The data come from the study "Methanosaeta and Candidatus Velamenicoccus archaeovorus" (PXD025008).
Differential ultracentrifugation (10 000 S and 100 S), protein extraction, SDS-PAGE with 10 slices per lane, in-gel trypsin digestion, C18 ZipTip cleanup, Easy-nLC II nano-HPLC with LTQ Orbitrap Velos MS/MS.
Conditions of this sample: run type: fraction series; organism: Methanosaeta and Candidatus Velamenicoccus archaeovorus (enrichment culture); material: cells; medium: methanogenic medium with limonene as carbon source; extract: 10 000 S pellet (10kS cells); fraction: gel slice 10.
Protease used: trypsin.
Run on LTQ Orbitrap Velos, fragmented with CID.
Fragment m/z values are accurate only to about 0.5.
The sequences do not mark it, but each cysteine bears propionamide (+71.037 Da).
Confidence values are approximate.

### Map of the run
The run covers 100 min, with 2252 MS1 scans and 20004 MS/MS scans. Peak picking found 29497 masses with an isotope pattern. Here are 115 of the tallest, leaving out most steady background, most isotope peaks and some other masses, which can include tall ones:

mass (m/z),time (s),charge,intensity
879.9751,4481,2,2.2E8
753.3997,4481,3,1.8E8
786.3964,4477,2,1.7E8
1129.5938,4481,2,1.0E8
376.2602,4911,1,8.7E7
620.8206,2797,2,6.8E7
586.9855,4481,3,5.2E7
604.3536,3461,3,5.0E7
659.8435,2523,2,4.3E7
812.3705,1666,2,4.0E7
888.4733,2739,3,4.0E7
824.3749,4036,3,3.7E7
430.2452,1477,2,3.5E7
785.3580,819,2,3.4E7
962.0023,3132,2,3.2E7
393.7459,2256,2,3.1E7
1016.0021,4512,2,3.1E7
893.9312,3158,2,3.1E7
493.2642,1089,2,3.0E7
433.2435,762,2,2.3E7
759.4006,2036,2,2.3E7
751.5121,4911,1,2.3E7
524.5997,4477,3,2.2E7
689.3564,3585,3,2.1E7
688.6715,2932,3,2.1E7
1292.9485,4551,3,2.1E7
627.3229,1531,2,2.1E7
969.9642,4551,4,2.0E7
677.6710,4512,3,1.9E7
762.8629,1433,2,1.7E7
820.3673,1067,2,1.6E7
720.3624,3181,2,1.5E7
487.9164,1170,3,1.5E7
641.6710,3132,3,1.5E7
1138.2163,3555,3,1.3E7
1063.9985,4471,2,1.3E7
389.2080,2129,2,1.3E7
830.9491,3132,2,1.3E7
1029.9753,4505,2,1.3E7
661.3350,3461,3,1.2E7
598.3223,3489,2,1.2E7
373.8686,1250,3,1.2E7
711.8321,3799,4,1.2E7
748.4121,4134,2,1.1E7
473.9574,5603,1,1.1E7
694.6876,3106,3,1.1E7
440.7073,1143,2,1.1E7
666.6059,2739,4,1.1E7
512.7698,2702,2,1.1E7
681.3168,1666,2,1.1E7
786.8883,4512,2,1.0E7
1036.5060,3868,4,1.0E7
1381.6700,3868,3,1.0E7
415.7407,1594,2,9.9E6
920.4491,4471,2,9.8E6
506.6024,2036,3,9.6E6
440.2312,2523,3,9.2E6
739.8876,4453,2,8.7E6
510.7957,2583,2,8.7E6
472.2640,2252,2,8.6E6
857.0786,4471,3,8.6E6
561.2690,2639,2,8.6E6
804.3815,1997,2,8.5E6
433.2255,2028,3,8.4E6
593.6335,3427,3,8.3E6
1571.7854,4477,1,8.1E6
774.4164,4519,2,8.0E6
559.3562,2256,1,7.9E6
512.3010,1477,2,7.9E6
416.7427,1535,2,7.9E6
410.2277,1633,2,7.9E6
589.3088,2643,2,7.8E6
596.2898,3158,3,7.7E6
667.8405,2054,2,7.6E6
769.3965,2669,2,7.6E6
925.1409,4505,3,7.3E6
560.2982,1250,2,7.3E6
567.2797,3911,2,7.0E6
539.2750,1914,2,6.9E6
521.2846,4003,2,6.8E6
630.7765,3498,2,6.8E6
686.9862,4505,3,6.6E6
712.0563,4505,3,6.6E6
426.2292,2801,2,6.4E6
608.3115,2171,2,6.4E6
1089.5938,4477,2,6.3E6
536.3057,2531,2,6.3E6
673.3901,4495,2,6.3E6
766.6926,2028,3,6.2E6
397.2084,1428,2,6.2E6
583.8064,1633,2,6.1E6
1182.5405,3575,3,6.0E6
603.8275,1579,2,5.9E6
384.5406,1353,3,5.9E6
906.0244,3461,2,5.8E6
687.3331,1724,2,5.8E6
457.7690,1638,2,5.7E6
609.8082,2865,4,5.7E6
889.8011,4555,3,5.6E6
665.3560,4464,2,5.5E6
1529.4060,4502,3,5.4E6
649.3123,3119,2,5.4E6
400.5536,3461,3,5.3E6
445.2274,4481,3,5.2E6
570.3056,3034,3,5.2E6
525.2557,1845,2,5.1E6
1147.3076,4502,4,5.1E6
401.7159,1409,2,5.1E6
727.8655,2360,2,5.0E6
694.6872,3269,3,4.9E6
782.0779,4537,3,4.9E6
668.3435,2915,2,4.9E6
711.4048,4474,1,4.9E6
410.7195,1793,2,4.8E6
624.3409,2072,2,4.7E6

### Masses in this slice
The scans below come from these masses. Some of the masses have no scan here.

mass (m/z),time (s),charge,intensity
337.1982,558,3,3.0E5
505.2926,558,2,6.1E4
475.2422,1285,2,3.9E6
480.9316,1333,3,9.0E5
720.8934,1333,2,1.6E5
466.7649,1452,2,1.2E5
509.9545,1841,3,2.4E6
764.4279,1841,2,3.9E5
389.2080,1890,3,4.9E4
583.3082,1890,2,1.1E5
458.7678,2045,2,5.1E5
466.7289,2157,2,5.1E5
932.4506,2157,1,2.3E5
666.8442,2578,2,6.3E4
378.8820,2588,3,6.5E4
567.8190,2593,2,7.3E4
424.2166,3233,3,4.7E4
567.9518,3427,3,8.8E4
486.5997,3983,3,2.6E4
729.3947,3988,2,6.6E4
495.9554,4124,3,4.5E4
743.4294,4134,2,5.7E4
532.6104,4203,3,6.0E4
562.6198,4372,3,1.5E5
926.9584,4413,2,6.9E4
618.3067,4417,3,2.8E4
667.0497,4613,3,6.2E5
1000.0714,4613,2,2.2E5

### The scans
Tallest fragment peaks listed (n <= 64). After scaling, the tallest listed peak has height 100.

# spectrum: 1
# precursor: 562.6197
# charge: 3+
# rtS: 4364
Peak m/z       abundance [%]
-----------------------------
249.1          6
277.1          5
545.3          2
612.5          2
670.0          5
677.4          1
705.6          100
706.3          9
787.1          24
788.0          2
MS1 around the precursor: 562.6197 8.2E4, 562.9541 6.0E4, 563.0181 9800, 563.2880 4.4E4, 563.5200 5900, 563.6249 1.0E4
Potential peptides:
1. LYADIEEMFADLKK: 90%
What each peak is:
a2: 249.1
b2: 277.1
y10++: 612.5
y11++: 670.0
y12++: 705.6
y13++: 787.1

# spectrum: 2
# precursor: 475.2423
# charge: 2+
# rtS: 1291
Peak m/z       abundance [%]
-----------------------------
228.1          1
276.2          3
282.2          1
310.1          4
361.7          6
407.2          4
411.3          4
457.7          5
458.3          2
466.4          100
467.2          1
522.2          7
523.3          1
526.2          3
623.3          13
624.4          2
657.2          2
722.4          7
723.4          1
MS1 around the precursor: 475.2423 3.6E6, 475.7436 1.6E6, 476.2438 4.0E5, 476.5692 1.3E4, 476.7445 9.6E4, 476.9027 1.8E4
Potential peptides:
1. QVVTDMTR: 99%
What each peak is:
b2: 228.1
y2: 276.2
b3-NH3: 310.1
y6++: 361.7
y3: 407.2
parent-H2O++: 466.4
y4: 522.2
y4 isotope: 523.3
b5-NH3: 526.2
y5: 623.3
y5 isotope: 624.4
y6: 722.4
y6 isotope: 723.4

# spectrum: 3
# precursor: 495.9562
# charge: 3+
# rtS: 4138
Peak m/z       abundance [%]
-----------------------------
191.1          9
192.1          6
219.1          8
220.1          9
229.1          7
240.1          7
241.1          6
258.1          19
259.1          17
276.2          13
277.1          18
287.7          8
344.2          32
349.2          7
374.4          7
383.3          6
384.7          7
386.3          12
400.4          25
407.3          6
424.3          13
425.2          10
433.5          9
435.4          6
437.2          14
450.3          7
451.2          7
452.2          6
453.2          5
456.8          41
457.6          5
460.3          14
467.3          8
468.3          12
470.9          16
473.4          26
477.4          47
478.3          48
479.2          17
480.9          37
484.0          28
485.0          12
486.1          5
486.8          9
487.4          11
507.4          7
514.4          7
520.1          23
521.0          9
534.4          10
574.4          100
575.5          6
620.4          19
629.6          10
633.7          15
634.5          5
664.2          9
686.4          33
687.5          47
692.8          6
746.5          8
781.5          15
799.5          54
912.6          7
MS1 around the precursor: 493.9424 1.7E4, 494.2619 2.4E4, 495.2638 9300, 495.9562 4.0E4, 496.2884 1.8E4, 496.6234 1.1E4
Potential peptides:
1. LDATIGDIITVNIK: 99%
What each peak is:
b2: 229.1
y5++: 287.7
y3: 374.4
b4-H2O: 383.3
b8++: 400.4
b9++: 456.8
y4: 473.4
y9++: 486.8
b10++: 507.4
b5: 514.4
y10-H2O++: 534.4
y5: 574.4
y5 isotope: 575.5
y12-H2O++: 620.4
y12++: 629.6
b7: 686.4
y6: 687.5
b8: 799.5
b9: 912.6

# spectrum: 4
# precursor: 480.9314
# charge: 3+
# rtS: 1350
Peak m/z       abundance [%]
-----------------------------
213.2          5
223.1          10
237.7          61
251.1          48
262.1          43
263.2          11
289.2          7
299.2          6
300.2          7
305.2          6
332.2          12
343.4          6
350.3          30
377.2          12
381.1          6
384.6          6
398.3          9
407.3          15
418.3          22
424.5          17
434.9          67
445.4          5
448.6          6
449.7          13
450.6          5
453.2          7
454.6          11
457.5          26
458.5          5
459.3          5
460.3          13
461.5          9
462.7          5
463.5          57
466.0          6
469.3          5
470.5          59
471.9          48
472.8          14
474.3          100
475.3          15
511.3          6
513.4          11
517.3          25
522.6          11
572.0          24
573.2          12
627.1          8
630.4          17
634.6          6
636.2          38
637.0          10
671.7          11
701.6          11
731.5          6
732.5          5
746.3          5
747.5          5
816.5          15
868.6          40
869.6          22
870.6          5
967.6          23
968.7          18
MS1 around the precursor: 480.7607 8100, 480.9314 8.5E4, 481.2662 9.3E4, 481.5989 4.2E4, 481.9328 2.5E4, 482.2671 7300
Potential peptides:
1. VAQVINKDVPDSR: 99%
What each peak is:
y4++: 237.7
y2: 262.1
b3: 299.2
y3: 377.2
b4: 398.3
y11+++: 424.5
b8++: 434.9
y8++: 466.0
y4: 474.3
y4 isotope: 475.3
b5: 511.3
y9-H2O++: 513.4
y9++: 522.6
y10++: 572.0
y11++: 636.2
y12++: 671.7
y7: 816.5
b8: 868.6
b8 isotope: 869.6
b9: 967.6

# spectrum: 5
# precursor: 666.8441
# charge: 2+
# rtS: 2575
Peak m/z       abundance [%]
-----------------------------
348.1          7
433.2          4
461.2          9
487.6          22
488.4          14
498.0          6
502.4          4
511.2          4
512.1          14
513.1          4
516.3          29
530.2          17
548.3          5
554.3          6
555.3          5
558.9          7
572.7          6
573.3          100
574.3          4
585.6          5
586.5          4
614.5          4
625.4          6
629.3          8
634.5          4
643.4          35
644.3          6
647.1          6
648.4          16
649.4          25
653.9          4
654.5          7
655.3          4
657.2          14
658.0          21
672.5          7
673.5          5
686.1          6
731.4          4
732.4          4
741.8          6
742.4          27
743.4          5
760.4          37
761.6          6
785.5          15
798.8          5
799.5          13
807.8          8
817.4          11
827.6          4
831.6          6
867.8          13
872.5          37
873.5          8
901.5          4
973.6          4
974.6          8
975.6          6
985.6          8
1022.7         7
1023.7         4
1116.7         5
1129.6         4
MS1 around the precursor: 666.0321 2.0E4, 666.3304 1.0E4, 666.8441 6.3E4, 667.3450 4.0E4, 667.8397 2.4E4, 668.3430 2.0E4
Potential peptides:
1. SEMLSIVGPSGAGK: 99%
What each peak is:
b3: 348.1
a4: 433.2
b4: 461.2
y6: 516.3
b5-H2O: 530.2
b5: 548.3
y12++: 558.9
y7: 573.3
y7 isotope: 574.3
b6-H2O: 643.4
b6-H2O isotope: 644.3
parent-H2O++: 658.0
y8: 672.5
b7-H2O: 742.4
b7-H2O isotope: 743.4
b7: 760.4
y9: 785.5
b8-H2O: 799.5
b8: 817.4
y10: 872.5
y10 isotope: 873.5
y11: 985.6
y12: 1116.7
b12: 1129.6

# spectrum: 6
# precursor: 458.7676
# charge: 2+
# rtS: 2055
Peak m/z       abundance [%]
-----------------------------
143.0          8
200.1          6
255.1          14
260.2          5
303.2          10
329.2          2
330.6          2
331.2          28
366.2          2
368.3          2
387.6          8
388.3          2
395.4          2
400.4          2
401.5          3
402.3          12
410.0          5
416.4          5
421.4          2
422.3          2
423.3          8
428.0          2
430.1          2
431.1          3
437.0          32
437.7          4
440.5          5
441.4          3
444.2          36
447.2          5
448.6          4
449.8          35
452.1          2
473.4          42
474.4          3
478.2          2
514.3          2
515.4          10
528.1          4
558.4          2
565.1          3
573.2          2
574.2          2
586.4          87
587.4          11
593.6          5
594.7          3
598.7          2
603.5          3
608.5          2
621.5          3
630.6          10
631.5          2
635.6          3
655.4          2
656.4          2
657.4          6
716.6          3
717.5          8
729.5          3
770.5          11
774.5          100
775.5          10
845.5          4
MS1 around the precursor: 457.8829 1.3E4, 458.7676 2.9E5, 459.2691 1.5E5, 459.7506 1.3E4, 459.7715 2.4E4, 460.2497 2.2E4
Potential peptides:
1. AAGMIAAALK: 99%
What each peak is:
b3: 200.1
y2: 260.2
a4: 303.2
b4 or y3: 331.2
y4: 402.3
y9++: 423.3
b5: 444.2
parent-H2O++: 449.8
y5: 473.4
y5 isotope: 474.4
b6: 515.4
y6: 586.4
y6 isotope: 587.4
b8: 657.4
y7: 717.5
b9: 770.5
y8: 774.5
y8 isotope: 775.5
y9: 845.5

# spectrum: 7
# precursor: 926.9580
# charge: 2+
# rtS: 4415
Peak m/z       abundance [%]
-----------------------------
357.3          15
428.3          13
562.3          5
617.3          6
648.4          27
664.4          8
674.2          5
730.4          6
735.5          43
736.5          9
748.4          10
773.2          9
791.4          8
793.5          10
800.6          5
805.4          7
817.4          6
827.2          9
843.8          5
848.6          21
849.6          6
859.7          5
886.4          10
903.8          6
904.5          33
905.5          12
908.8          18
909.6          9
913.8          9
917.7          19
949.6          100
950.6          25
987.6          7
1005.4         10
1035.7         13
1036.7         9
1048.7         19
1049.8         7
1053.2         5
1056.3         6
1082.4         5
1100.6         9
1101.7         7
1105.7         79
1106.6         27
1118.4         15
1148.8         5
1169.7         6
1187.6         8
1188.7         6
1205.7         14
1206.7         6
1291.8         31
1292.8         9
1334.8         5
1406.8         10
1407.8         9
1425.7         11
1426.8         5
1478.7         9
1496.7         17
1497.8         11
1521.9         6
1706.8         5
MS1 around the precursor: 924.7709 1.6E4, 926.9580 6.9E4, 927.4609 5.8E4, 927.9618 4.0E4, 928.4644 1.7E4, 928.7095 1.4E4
Potential peptides:
1. ISMDDWGVTLSGYAPIK: 99%
What each peak is:
y3: 357.3
y4: 428.3
b5: 562.3
y6: 648.4
b6-H2O: 730.4
y7: 735.5
y7 isotope: 736.5
b6: 748.4
b7: 805.4
y15++: 827.2
y8: 848.6
y8 isotope: 849.6
b8-H2O: 886.4
b8: 904.5
b8 isotope: 905.5
y9: 949.6
y9 isotope: 950.6
b9-H2O: 987.6
b9: 1005.4
y10: 1048.7
y10 isotope: 1049.8
b10-H2O: 1100.6
b10-H2O isotope: 1101.7
y11: 1105.7
y11 isotope: 1106.6
b10: 1118.4
b11-H2O: 1187.6
b11-H2O isotope: 1188.7
b11: 1205.7
b11 isotope: 1206.7
y12: 1291.8
y12 isotope: 1292.8
y13: 1406.8
y13 isotope: 1407.8
b13: 1425.7
b13 isotope: 1426.8
b14-H2O: 1478.7
b14: 1496.7
b14 isotope: 1497.8
y14: 1521.9
b16: 1706.8

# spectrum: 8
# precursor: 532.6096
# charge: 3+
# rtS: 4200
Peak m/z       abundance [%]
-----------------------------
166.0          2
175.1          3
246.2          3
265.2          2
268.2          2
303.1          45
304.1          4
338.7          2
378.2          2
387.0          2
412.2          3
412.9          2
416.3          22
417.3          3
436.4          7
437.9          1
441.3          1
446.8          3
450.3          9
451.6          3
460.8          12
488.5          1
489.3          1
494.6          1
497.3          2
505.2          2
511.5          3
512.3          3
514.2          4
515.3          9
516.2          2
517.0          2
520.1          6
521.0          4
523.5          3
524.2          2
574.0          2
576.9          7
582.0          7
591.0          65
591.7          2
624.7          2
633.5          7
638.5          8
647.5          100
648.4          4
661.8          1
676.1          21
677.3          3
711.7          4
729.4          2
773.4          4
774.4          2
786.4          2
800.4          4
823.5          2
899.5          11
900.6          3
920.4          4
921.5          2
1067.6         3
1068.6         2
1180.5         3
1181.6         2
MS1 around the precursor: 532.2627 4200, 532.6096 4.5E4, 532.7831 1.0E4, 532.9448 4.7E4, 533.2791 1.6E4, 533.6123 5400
Potential peptides:
1. DGRDVTEFFLLGAR: 99%
What each peak is:
y1: 175.1
y2: 246.2
y5++: 265.2
y3: 303.1
y6++: 338.7
y7++: 412.2
y4: 416.3
y4 isotope: 417.3
b8++: 460.8
a5: 515.3
y10++: 576.9
b10++: 591.0
b11-H2O++: 638.5
b11++: 647.5
b12++: 676.1
b7: 773.4
b7 isotope: 774.4
y7: 823.5
b8: 920.4
b8 isotope: 921.5
b9: 1067.6
b9 isotope: 1068.6
b10: 1180.5
b10 isotope: 1181.6

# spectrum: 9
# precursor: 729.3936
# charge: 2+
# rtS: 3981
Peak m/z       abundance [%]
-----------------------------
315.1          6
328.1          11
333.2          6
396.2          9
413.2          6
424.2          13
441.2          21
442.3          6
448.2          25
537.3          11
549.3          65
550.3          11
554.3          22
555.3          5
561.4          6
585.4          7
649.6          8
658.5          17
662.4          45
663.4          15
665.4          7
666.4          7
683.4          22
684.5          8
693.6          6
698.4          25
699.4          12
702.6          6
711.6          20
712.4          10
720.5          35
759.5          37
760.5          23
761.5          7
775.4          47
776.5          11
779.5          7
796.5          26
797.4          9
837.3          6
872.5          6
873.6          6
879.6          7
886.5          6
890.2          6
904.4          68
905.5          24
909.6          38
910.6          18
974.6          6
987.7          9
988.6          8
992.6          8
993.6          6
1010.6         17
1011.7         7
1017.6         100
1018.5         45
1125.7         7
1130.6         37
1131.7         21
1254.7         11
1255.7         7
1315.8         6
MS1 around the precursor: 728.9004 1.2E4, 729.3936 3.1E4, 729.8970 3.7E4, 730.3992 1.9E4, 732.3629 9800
Potential peptides:
1. AAGQILELLTDEGK: 99%
What each peak is:
y3-H2O: 315.1
b4: 328.1
y3: 333.2
a5: 413.2
b5-NH3: 424.2
b5: 441.2
b5 isotope: 442.3
y4: 448.2
b6-NH3: 537.3
y5: 549.3
y5 isotope: 550.3
b6: 554.3
b6 isotope: 555.3
y12-H2O++: 649.6
y12++: 658.5
y6: 662.4
y6 isotope: 663.4
b7-H2O: 665.4
b7-NH3: 666.4
b7: 683.4
b7 isotope: 684.5
parent-H2O++: 720.5
y7: 775.4
y7 isotope: 776.5
b8-NH3: 779.5
b8: 796.5
b8 isotope: 797.4
y8-H2O: 886.5
y8: 904.4
y8 isotope: 905.5
b9: 909.6
b9 isotope: 910.6
b10-H2O: 992.6
b10: 1010.6
b10 isotope: 1011.7
y9: 1017.6
y9 isotope: 1018.5
b11: 1125.7
y10: 1130.6
y10 isotope: 1131.7
b12: 1254.7
b12 isotope: 1255.7
y12: 1315.8

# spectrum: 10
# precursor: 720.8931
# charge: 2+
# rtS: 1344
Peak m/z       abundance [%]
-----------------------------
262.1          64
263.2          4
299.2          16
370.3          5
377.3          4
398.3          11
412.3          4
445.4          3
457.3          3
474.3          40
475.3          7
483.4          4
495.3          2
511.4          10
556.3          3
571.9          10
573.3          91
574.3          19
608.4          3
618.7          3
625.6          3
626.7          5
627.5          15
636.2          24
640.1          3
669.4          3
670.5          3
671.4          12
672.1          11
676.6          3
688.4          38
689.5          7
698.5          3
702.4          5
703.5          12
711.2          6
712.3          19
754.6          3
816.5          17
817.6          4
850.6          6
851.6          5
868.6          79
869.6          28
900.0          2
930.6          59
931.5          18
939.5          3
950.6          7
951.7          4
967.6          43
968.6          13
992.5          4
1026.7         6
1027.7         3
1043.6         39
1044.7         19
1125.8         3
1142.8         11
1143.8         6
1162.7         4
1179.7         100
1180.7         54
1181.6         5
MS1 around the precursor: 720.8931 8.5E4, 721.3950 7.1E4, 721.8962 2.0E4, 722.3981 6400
The same neutral mass as scan 4, in a different charge state and at about the same time. Shared peaks include that scan's b8, b9, y2, y3, y4, y7, y10++ and y11++.
Potential peptides:
1. VAQVINKDVPDSR: 99%
What each peak is:
y2: 262.1
b3: 299.2
a4: 370.3
y3: 377.3
b4: 398.3
y4-NH3: 457.3
y4: 474.3
y4 isotope: 475.3
a5: 483.4
b5: 511.4
y5-NH3: 556.3
y10++: 571.9
y5: 573.3
y5 isotope: 574.3
b6-NH3: 608.4
b6: 625.6
y11++: 636.2
y12++ or y6-NH3: 671.4
y6: 688.4
y6 isotope: 689.5
y7: 816.5
y7 isotope: 817.6
b8-H2O: 850.6
b8: 868.6
b8 isotope: 869.6
y8: 930.6
y8 isotope: 931.5
b9-NH3: 950.6
b9-NH3 isotope: 951.7
b9: 967.6
b9 isotope: 968.6
y9-NH3: 1026.7
y9-NH3 isotope: 1027.7
y9: 1043.6
y9 isotope: 1044.7
y10: 1142.8
y10 isotope: 1143.8
b11-NH3: 1162.7
b11: 1179.7
b11 isotope: 1180.7

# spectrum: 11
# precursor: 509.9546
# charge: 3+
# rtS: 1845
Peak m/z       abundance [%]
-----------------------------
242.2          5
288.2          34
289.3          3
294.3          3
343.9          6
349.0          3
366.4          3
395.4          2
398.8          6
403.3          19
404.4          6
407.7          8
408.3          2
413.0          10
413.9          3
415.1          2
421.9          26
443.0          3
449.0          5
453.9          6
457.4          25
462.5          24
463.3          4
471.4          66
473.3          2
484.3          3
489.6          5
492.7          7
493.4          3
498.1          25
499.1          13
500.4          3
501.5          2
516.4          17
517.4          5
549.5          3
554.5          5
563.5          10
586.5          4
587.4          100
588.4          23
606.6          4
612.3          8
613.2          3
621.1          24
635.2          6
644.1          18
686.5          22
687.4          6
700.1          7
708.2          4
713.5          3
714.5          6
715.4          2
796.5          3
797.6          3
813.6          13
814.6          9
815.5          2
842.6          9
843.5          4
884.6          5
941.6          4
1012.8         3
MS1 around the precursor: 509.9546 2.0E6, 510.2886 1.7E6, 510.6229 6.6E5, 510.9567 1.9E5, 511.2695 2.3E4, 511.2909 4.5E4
Potential peptides:
1. LKQESQQVALDLR: 99%
What each peak is:
b2: 242.2
y2: 288.2
y6++: 343.9
y3: 403.3
y3 isotope: 404.4
y7++: 407.7
b7-H2O++: 413.0
b7++: 421.9
b8-H2O++: 462.5
b8++: 471.4
b9-H2O++: 498.1
y4: 516.4
y4 isotope: 517.4
b10++: 563.5
y5: 587.4
y5 isotope: 588.4
b11++: 621.1
y11++: 644.1
y6: 686.5
y6 isotope: 687.4
b6: 714.5
b6 isotope: 715.4
y7-H2O: 796.5
b7: 842.6
b7 isotope: 843.5
b8: 941.6

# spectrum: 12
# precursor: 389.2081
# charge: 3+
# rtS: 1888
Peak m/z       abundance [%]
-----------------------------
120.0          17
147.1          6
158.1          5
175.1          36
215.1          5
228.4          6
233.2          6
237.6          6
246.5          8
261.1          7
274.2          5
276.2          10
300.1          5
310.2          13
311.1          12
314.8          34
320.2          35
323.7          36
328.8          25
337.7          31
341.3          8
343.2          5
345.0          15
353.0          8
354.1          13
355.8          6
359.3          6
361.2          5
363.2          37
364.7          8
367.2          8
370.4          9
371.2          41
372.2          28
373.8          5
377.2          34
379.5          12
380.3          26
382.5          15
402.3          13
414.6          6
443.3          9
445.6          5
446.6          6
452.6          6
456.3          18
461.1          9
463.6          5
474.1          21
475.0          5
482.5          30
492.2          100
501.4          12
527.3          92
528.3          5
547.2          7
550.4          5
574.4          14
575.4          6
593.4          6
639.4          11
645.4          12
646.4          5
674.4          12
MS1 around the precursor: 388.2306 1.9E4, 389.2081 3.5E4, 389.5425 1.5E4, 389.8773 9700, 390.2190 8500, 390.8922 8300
Potential peptides:
1. KVLDAFESEK: 99%
What each peak is:
imm. F: 120.0
y1: 147.1
y2: 276.2
y5++: 320.2
b6-H2O++: 328.8
b6++: 337.7
b3: 341.3
y6++: 355.8
y3: 363.2
b7++: 402.3
b4: 456.3
y4: 492.2
b9-H2O++: 501.4
b5: 527.3
b5 isotope: 528.3
y5: 639.4
b6: 674.4

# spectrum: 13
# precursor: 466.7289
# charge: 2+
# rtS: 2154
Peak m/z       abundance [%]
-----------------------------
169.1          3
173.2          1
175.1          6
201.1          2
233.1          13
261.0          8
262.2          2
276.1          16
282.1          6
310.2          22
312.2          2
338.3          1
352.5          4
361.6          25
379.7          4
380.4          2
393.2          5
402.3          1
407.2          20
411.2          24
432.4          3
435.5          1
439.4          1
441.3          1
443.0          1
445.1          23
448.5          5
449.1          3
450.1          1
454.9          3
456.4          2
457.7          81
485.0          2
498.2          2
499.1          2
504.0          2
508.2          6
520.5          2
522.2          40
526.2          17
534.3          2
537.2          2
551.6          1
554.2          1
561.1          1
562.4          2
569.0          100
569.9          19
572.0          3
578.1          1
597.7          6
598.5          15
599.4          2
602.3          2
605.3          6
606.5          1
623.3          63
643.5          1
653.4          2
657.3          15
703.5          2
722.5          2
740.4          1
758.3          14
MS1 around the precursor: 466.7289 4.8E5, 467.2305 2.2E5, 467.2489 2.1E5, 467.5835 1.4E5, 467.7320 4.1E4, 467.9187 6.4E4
Relative to scan 2, the neutral mass is about 17.03 Da lighter. Recurring here: that scan's y2, y3, y4, y5 and y6++.
Potential peptides:
1. [-17.0265]-QVVTDMTR: 99%
What each peak is:
y1: 175.1
y2: 276.1
a3: 282.1
b3: 310.2
y5++: 312.2
y6++: 361.6
b4-H2O: 393.2
y3: 407.2
b4: 411.2
parent-H2O++: 457.7
b5-H2O: 508.2
y4: 522.2
b5: 526.2
y5-H2O: 605.3
y5: 623.3
b6: 657.3
b7: 758.3

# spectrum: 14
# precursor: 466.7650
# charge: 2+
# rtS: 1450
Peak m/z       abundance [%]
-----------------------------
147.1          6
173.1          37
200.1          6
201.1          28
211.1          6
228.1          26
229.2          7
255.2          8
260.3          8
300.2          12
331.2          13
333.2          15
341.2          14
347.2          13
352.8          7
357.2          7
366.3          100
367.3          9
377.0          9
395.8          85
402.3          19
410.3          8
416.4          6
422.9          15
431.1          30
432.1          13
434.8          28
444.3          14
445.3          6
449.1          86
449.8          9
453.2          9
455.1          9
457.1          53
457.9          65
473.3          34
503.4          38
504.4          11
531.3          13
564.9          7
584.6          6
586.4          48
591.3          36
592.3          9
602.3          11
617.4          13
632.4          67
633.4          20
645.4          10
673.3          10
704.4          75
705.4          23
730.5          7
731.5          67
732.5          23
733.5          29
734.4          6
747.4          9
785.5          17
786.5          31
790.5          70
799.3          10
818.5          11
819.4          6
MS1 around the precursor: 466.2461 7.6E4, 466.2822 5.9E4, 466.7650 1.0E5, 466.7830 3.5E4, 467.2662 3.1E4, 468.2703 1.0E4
Relative to scan 6, this peptide measures about 15.99 Da heavier. Shared peaks include that scan's b3, y2, y4, y5 and y6. Shifted by that mass: that scan's b6 to 531.3, b8 to 673.3, b9 to 786.5, y7 to 733.5, y8 to 790.5.
Potential peptides:
1. AAGM[+15.9949]IAAALK: 99%
What each peak is:
y1: 147.1
b3: 200.1
y2: 260.3
y3: 331.2
b4: 347.2
y8++: 395.8
y4: 402.3
parent-H2O++: 457.9
y5: 473.3
b6: 531.3
y6: 586.4
b7: 602.3
a8: 645.4
b8: 673.3
y7: 733.5
y7 isotope: 734.4
b9: 786.5
y8: 790.5

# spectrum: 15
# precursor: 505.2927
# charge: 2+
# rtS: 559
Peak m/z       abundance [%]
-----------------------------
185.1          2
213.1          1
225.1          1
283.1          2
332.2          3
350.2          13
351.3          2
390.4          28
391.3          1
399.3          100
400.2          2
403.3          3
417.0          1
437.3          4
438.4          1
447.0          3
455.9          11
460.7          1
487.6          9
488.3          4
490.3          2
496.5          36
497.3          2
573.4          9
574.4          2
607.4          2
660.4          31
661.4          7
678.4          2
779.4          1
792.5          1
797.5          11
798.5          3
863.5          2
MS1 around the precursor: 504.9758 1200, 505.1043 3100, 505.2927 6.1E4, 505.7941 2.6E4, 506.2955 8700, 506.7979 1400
Potential peptides:
1. VLHSAVANAK: 99%
What each peak is:
a2: 185.1
b3: 350.2
b3 isotope: 351.3
y8-H2O++: 390.4
y8++: 399.3
y4: 403.3
b4: 437.3
b4 isotope: 438.4
y9-H2O++: 447.0
y9++: 455.9
b5-H2O: 490.3
parent-H2O++: 496.5
y6: 573.4
y6 isotope: 574.4
b6: 607.4
y7: 660.4
b7: 678.4
b8: 792.5
y8: 797.5
y8 isotope: 798.5
b9: 863.5

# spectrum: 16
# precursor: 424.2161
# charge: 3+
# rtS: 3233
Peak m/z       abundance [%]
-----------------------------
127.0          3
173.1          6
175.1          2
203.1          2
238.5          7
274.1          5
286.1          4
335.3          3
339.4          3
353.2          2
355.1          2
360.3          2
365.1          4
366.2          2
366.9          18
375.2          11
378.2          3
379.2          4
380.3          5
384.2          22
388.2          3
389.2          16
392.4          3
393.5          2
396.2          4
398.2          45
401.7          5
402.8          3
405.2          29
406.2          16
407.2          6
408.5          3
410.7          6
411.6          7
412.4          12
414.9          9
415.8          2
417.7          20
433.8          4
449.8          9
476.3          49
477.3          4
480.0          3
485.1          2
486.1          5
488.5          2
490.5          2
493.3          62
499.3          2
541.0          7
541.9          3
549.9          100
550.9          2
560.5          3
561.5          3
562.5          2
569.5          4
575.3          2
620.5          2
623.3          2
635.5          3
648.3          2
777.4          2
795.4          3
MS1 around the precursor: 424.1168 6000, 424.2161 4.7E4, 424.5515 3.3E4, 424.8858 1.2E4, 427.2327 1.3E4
Potential peptides:
1. GDLSHWVAMVR: 99%
What each peak is:
b2: 173.1
y2: 274.1
b3: 286.1
y9+++: 366.9
b7-H2O++: 389.2
b7++: 398.2
y3: 405.2
b8++: 433.8
y7++: 449.8
y4: 476.3
y4 isotope: 477.3
y8++: 493.3
y9++: 549.9
y5: 575.3
b7: 795.4

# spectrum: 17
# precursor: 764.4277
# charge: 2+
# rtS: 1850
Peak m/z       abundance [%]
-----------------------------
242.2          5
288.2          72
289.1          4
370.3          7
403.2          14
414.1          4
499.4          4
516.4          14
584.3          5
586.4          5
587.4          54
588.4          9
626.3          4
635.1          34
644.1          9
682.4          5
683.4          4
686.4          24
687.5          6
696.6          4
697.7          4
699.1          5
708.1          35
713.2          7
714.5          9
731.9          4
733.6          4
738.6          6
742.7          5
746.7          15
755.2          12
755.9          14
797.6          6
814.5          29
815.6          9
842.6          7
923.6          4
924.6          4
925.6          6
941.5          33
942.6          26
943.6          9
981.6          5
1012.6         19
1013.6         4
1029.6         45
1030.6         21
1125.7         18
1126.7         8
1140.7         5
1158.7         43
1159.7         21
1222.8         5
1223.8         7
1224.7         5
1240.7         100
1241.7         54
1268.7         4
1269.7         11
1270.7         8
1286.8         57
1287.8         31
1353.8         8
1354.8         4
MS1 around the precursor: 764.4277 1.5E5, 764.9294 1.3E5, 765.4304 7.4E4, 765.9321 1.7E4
Same neutral mass as scan 11, in a different charge state and at about the same time. The peaks in common include scan 11's b7, b8, y2, y3, y4, y5, y6 and y11++.
Potential peptides:
1. LKQESQQVALDLR: 99%
What each peak is:
b2: 242.2
y2: 288.2
b3: 370.3
y3: 403.2
y4: 516.4
b5: 586.4
y5: 587.4
y5 isotope: 588.4
y11-H2O++: 635.1
y11++: 644.1
y6: 686.4
y6 isotope: 687.5
y12++: 708.1
b6: 714.5
parent-H2O++: 755.2
y7-NH3: 797.6
y7: 814.5
y7 isotope: 815.6
b7: 842.6
b8-H2O: 923.6
y8-NH3: 925.6
b8: 941.5
y8: 942.6
y8 isotope: 943.6
b9: 1012.6
b9 isotope: 1013.6
y9: 1029.6
y9 isotope: 1030.6
b10: 1125.7
b10 isotope: 1126.7
y10-H2O: 1140.7
y10: 1158.7
y10 isotope: 1159.7
b11-H2O: 1222.8
b11-NH3: 1223.8
b11-NH3 isotope: 1224.7
b11: 1240.7
b11 isotope: 1241.7
y11-H2O: 1268.7
y11-NH3: 1269.7
y11-NH3 isotope: 1270.7
y11: 1286.8
y11 isotope: 1287.8
b12: 1353.8
b12 isotope: 1354.8

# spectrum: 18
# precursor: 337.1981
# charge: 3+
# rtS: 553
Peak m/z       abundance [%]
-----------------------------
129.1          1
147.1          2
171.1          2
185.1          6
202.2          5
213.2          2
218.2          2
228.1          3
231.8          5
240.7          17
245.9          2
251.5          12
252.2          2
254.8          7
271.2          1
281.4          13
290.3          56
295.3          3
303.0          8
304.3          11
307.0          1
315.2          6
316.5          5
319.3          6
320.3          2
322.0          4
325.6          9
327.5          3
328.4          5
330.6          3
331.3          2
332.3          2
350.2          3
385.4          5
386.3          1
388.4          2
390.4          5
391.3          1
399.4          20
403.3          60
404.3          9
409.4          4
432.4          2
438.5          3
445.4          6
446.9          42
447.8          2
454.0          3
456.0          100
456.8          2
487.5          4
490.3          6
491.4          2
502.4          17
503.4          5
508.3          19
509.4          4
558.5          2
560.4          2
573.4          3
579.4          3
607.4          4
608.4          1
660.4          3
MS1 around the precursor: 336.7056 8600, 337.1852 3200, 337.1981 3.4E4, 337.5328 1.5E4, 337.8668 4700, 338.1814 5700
The same neutral mass as scan 15, in a different charge state and at about the same time. Recurring here: scan 15's b3, b6, y4, y6, y8++ and y9++.
Potential peptides:
1. VLHSAVANAK: 99%
What each peak is:
y5++: 251.5
b5++: 254.8
b6++ or y9+++: 304.3
b3: 350.2
y8++: 399.4
y4: 403.3
y4 isotope: 404.3
y9-H2O++: 446.9
y9++: 456.0
y5: 502.4
y5 isotope: 503.4
b5: 508.3
b5 isotope: 509.4
y6: 573.4
b6: 607.4
b6 isotope: 608.4

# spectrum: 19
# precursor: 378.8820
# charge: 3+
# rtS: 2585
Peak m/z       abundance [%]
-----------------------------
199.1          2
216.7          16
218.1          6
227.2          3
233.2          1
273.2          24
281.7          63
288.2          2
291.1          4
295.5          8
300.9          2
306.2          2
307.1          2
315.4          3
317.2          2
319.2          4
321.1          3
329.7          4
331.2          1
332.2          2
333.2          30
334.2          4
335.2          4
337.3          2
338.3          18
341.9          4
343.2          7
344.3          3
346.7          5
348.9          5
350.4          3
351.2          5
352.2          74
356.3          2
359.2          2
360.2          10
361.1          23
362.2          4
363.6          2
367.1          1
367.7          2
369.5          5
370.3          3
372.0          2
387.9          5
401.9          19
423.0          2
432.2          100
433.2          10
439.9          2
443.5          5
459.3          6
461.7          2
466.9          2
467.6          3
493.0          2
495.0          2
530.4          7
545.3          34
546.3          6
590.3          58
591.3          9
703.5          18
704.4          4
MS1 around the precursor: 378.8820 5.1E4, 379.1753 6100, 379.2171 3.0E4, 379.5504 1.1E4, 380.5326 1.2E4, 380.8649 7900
Potential peptides:
1. KQWFLVDAK: 99%
What each peak is:
y4++: 216.7
y2: 218.1
y5++: 273.2
b4++: 295.5
y3: 333.2
b5++: 352.2
b6++: 401.9
y4: 432.2
y4 isotope: 433.2
b7++: 459.3
y5: 545.3
y5 isotope: 546.3
b4: 590.3
b4 isotope: 591.3
b5: 703.5
b5 isotope: 704.4

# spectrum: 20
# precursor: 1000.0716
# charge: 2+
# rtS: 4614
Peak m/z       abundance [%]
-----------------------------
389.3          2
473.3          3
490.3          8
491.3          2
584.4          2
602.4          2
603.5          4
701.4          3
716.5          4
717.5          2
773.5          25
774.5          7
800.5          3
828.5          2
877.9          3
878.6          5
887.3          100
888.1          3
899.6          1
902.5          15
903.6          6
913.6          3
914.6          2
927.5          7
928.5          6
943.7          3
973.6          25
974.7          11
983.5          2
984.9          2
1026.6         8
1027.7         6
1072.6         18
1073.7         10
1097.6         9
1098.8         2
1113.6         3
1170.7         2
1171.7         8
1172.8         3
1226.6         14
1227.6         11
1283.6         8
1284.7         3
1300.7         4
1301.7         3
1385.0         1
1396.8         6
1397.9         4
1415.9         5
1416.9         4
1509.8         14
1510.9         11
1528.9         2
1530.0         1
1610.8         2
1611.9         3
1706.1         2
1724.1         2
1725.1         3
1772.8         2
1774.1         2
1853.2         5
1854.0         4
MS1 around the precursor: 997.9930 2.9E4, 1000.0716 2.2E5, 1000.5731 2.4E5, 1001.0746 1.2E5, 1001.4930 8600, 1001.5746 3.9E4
Potential peptides:
1. ILPFLDEVVAEGLITLEK: 99%
What each peak is:
y3: 389.3
y4-NH3: 473.3
y4: 490.3
y4 isotope: 491.3
b5: 584.4
y5: 603.5
y6: 716.5
y6 isotope: 717.5
y7: 773.5
y7 isotope: 774.5
a7: 800.5
b7: 828.5
y16++: 887.3
y8: 902.5
y8 isotope: 903.6
b8: 927.5
y17++: 943.7
y9: 973.6
y9 isotope: 974.7
b9: 1026.6
b9 isotope: 1027.7
y10: 1072.6
y10 isotope: 1073.7
b10: 1097.6
b10 isotope: 1098.8
y11: 1171.7
y11 isotope: 1172.8
b11: 1226.6
b11 isotope: 1227.6
b12: 1283.6
b12 isotope: 1284.7
y12: 1300.7
y12 isotope: 1301.7
b13: 1396.8
b13 isotope: 1397.9
y13: 1415.9
y13 isotope: 1416.9
b14: 1509.8
y14: 1528.9
y14 isotope: 1530.0
b15: 1610.8
b15 isotope: 1611.9
b16-H2O: 1706.1
b16: 1724.1
b16 isotope: 1725.1
b17: 1853.2
b17 isotope: 1854.0

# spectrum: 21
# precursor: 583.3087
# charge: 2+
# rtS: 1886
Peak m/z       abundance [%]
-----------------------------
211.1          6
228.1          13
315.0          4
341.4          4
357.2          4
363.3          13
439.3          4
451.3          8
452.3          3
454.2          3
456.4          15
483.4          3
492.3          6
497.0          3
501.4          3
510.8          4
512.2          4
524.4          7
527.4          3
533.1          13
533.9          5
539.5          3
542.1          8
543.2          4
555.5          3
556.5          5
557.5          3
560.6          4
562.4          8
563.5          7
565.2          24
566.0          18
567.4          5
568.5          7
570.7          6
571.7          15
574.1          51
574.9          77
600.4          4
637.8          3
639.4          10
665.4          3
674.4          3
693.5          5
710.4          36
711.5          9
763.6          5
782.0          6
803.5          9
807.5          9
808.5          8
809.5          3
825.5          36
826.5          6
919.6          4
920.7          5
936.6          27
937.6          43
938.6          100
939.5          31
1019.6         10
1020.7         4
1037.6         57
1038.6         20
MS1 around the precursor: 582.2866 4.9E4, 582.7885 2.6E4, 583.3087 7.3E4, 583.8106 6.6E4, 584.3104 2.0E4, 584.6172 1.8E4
Same neutral mass as scan 12, at another charge and at about the same time. Shared peaks include scan 12's b3, b4, b5, b6, y3, y4 and y5.
Potential peptides:
1. KVLDAFESEK: 99%
What each peak is:
b2: 228.1
b3: 341.4
y3: 363.3
b4-NH3: 439.3
b4: 456.4
y4: 492.3
b5: 527.4
parent-H2O++: 574.1
y5: 639.4
b6: 674.4
y6-NH3: 693.5
y6: 710.4
y6 isotope: 711.5
b7: 803.5
y7-H2O: 807.5
y7: 825.5
y7 isotope: 826.5
y8: 938.6
y8 isotope: 939.5
b9: 1019.6
y9: 1037.6
y9 isotope: 1038.6

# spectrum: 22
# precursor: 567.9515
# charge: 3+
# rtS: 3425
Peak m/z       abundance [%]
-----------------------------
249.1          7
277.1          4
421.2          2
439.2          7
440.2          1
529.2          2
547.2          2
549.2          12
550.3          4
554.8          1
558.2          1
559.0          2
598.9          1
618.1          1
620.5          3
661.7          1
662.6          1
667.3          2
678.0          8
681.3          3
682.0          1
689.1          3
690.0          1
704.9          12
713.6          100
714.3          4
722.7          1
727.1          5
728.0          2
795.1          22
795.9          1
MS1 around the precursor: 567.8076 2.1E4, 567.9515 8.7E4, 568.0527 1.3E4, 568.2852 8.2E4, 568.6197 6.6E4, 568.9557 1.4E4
Relative to scan 1, the neutral mass is about 16.00 Da heavier. Recurring here: that scan's b2. Moved by the same mass, divided by the ion's charge: scan 1's y10++ to 620.5, y11++ to 678.0, y12++ to 713.6, y13++ to 795.1.
Potential peptides:
1. LYADIEEM[+15.9949]FADLKK: 90%
What each peak is:
a2: 249.1
b2: 277.1
y10++: 620.5
y11++: 678.0
y12++: 713.6
y13++: 795.1

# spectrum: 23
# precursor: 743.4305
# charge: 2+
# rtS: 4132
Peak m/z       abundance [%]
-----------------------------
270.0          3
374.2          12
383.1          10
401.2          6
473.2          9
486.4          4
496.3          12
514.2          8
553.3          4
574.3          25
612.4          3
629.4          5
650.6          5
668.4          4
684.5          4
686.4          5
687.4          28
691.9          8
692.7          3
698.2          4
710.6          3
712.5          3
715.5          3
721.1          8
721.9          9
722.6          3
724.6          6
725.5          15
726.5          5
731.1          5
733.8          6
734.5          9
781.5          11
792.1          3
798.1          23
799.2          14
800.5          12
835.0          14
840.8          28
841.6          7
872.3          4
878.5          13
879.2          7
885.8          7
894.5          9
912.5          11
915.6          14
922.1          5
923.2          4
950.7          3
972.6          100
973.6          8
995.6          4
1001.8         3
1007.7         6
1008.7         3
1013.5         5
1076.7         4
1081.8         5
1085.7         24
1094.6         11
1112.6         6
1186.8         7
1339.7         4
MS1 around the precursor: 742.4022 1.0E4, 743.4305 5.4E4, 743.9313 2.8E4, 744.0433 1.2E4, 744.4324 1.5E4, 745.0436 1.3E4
The same neutral mass as scan 3, at another charge and at about the same time. The peaks in common include that scan's b5, b7, b9, y3, y4, y5, y6 and y12++.
Potential peptides:
1. LDATIGDIITVNIK: 99%
What each peak is:
y3: 374.2
b4-H2O: 383.1
b4: 401.2
y4: 473.2
a5: 486.4
b5-H2O: 496.3
b5: 514.2
b6-H2O: 553.3
y5: 574.3
y12++: 629.4
b7-H2O: 668.4
b7: 686.4
y6: 687.4
parent-H2O++: 734.5
b8-H2O: 781.5
y7: 800.5
b9-H2O: 894.5
b9: 912.5
y8: 915.6
y9: 972.6
y9 isotope: 973.6
b10-H2O: 995.6
b10: 1013.5
y10: 1085.7
b11-H2O: 1094.6
b11: 1112.6
y11: 1186.8
b13: 1339.7

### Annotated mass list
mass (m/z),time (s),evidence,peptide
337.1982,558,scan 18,VLHSAVANAK
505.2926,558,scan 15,VLHSAVANAK
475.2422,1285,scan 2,QVVTDMTR
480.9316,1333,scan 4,VAQVINKDVPDSR
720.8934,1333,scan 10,VAQVINKDVPDSR
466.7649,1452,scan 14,AAGM[+15.9949]IAAALK
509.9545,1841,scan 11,LKQESQQVALDLR
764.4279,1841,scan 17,LKQESQQVALDLR
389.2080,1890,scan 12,KVLDAFESEK
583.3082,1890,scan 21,KVLDAFESEK
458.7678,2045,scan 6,AAGMIAAALK
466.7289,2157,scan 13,[-17.0265]-QVVTDMTR
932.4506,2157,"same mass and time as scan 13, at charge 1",[-17.0265]-QVVTDMTR
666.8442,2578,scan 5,SEMLSIVGPSGAGK
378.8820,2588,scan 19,KQWFLVDAK
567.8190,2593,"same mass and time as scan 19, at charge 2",KQWFLVDAK
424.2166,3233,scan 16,GDLSHWVAMVR
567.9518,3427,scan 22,LYADIEEM[+15.9949]FADLKK
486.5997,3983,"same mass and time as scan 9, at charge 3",AAGQILELLTDEGK
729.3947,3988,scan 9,AAGQILELLTDEGK
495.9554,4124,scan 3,LDATIGDIITVNIK
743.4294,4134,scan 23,LDATIGDIITVNIK
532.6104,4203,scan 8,DGRDVTEFFLLGAR
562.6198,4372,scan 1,LYADIEEMFADLKK
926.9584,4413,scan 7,ISMDDWGVTLSGYAPIK
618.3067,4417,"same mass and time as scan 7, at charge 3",ISMDDWGVTLSGYAPIK
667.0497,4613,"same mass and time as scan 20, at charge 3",ILPFLDEVVAEGLITLEK
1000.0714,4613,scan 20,ILPFLDEVVAEGLITLEK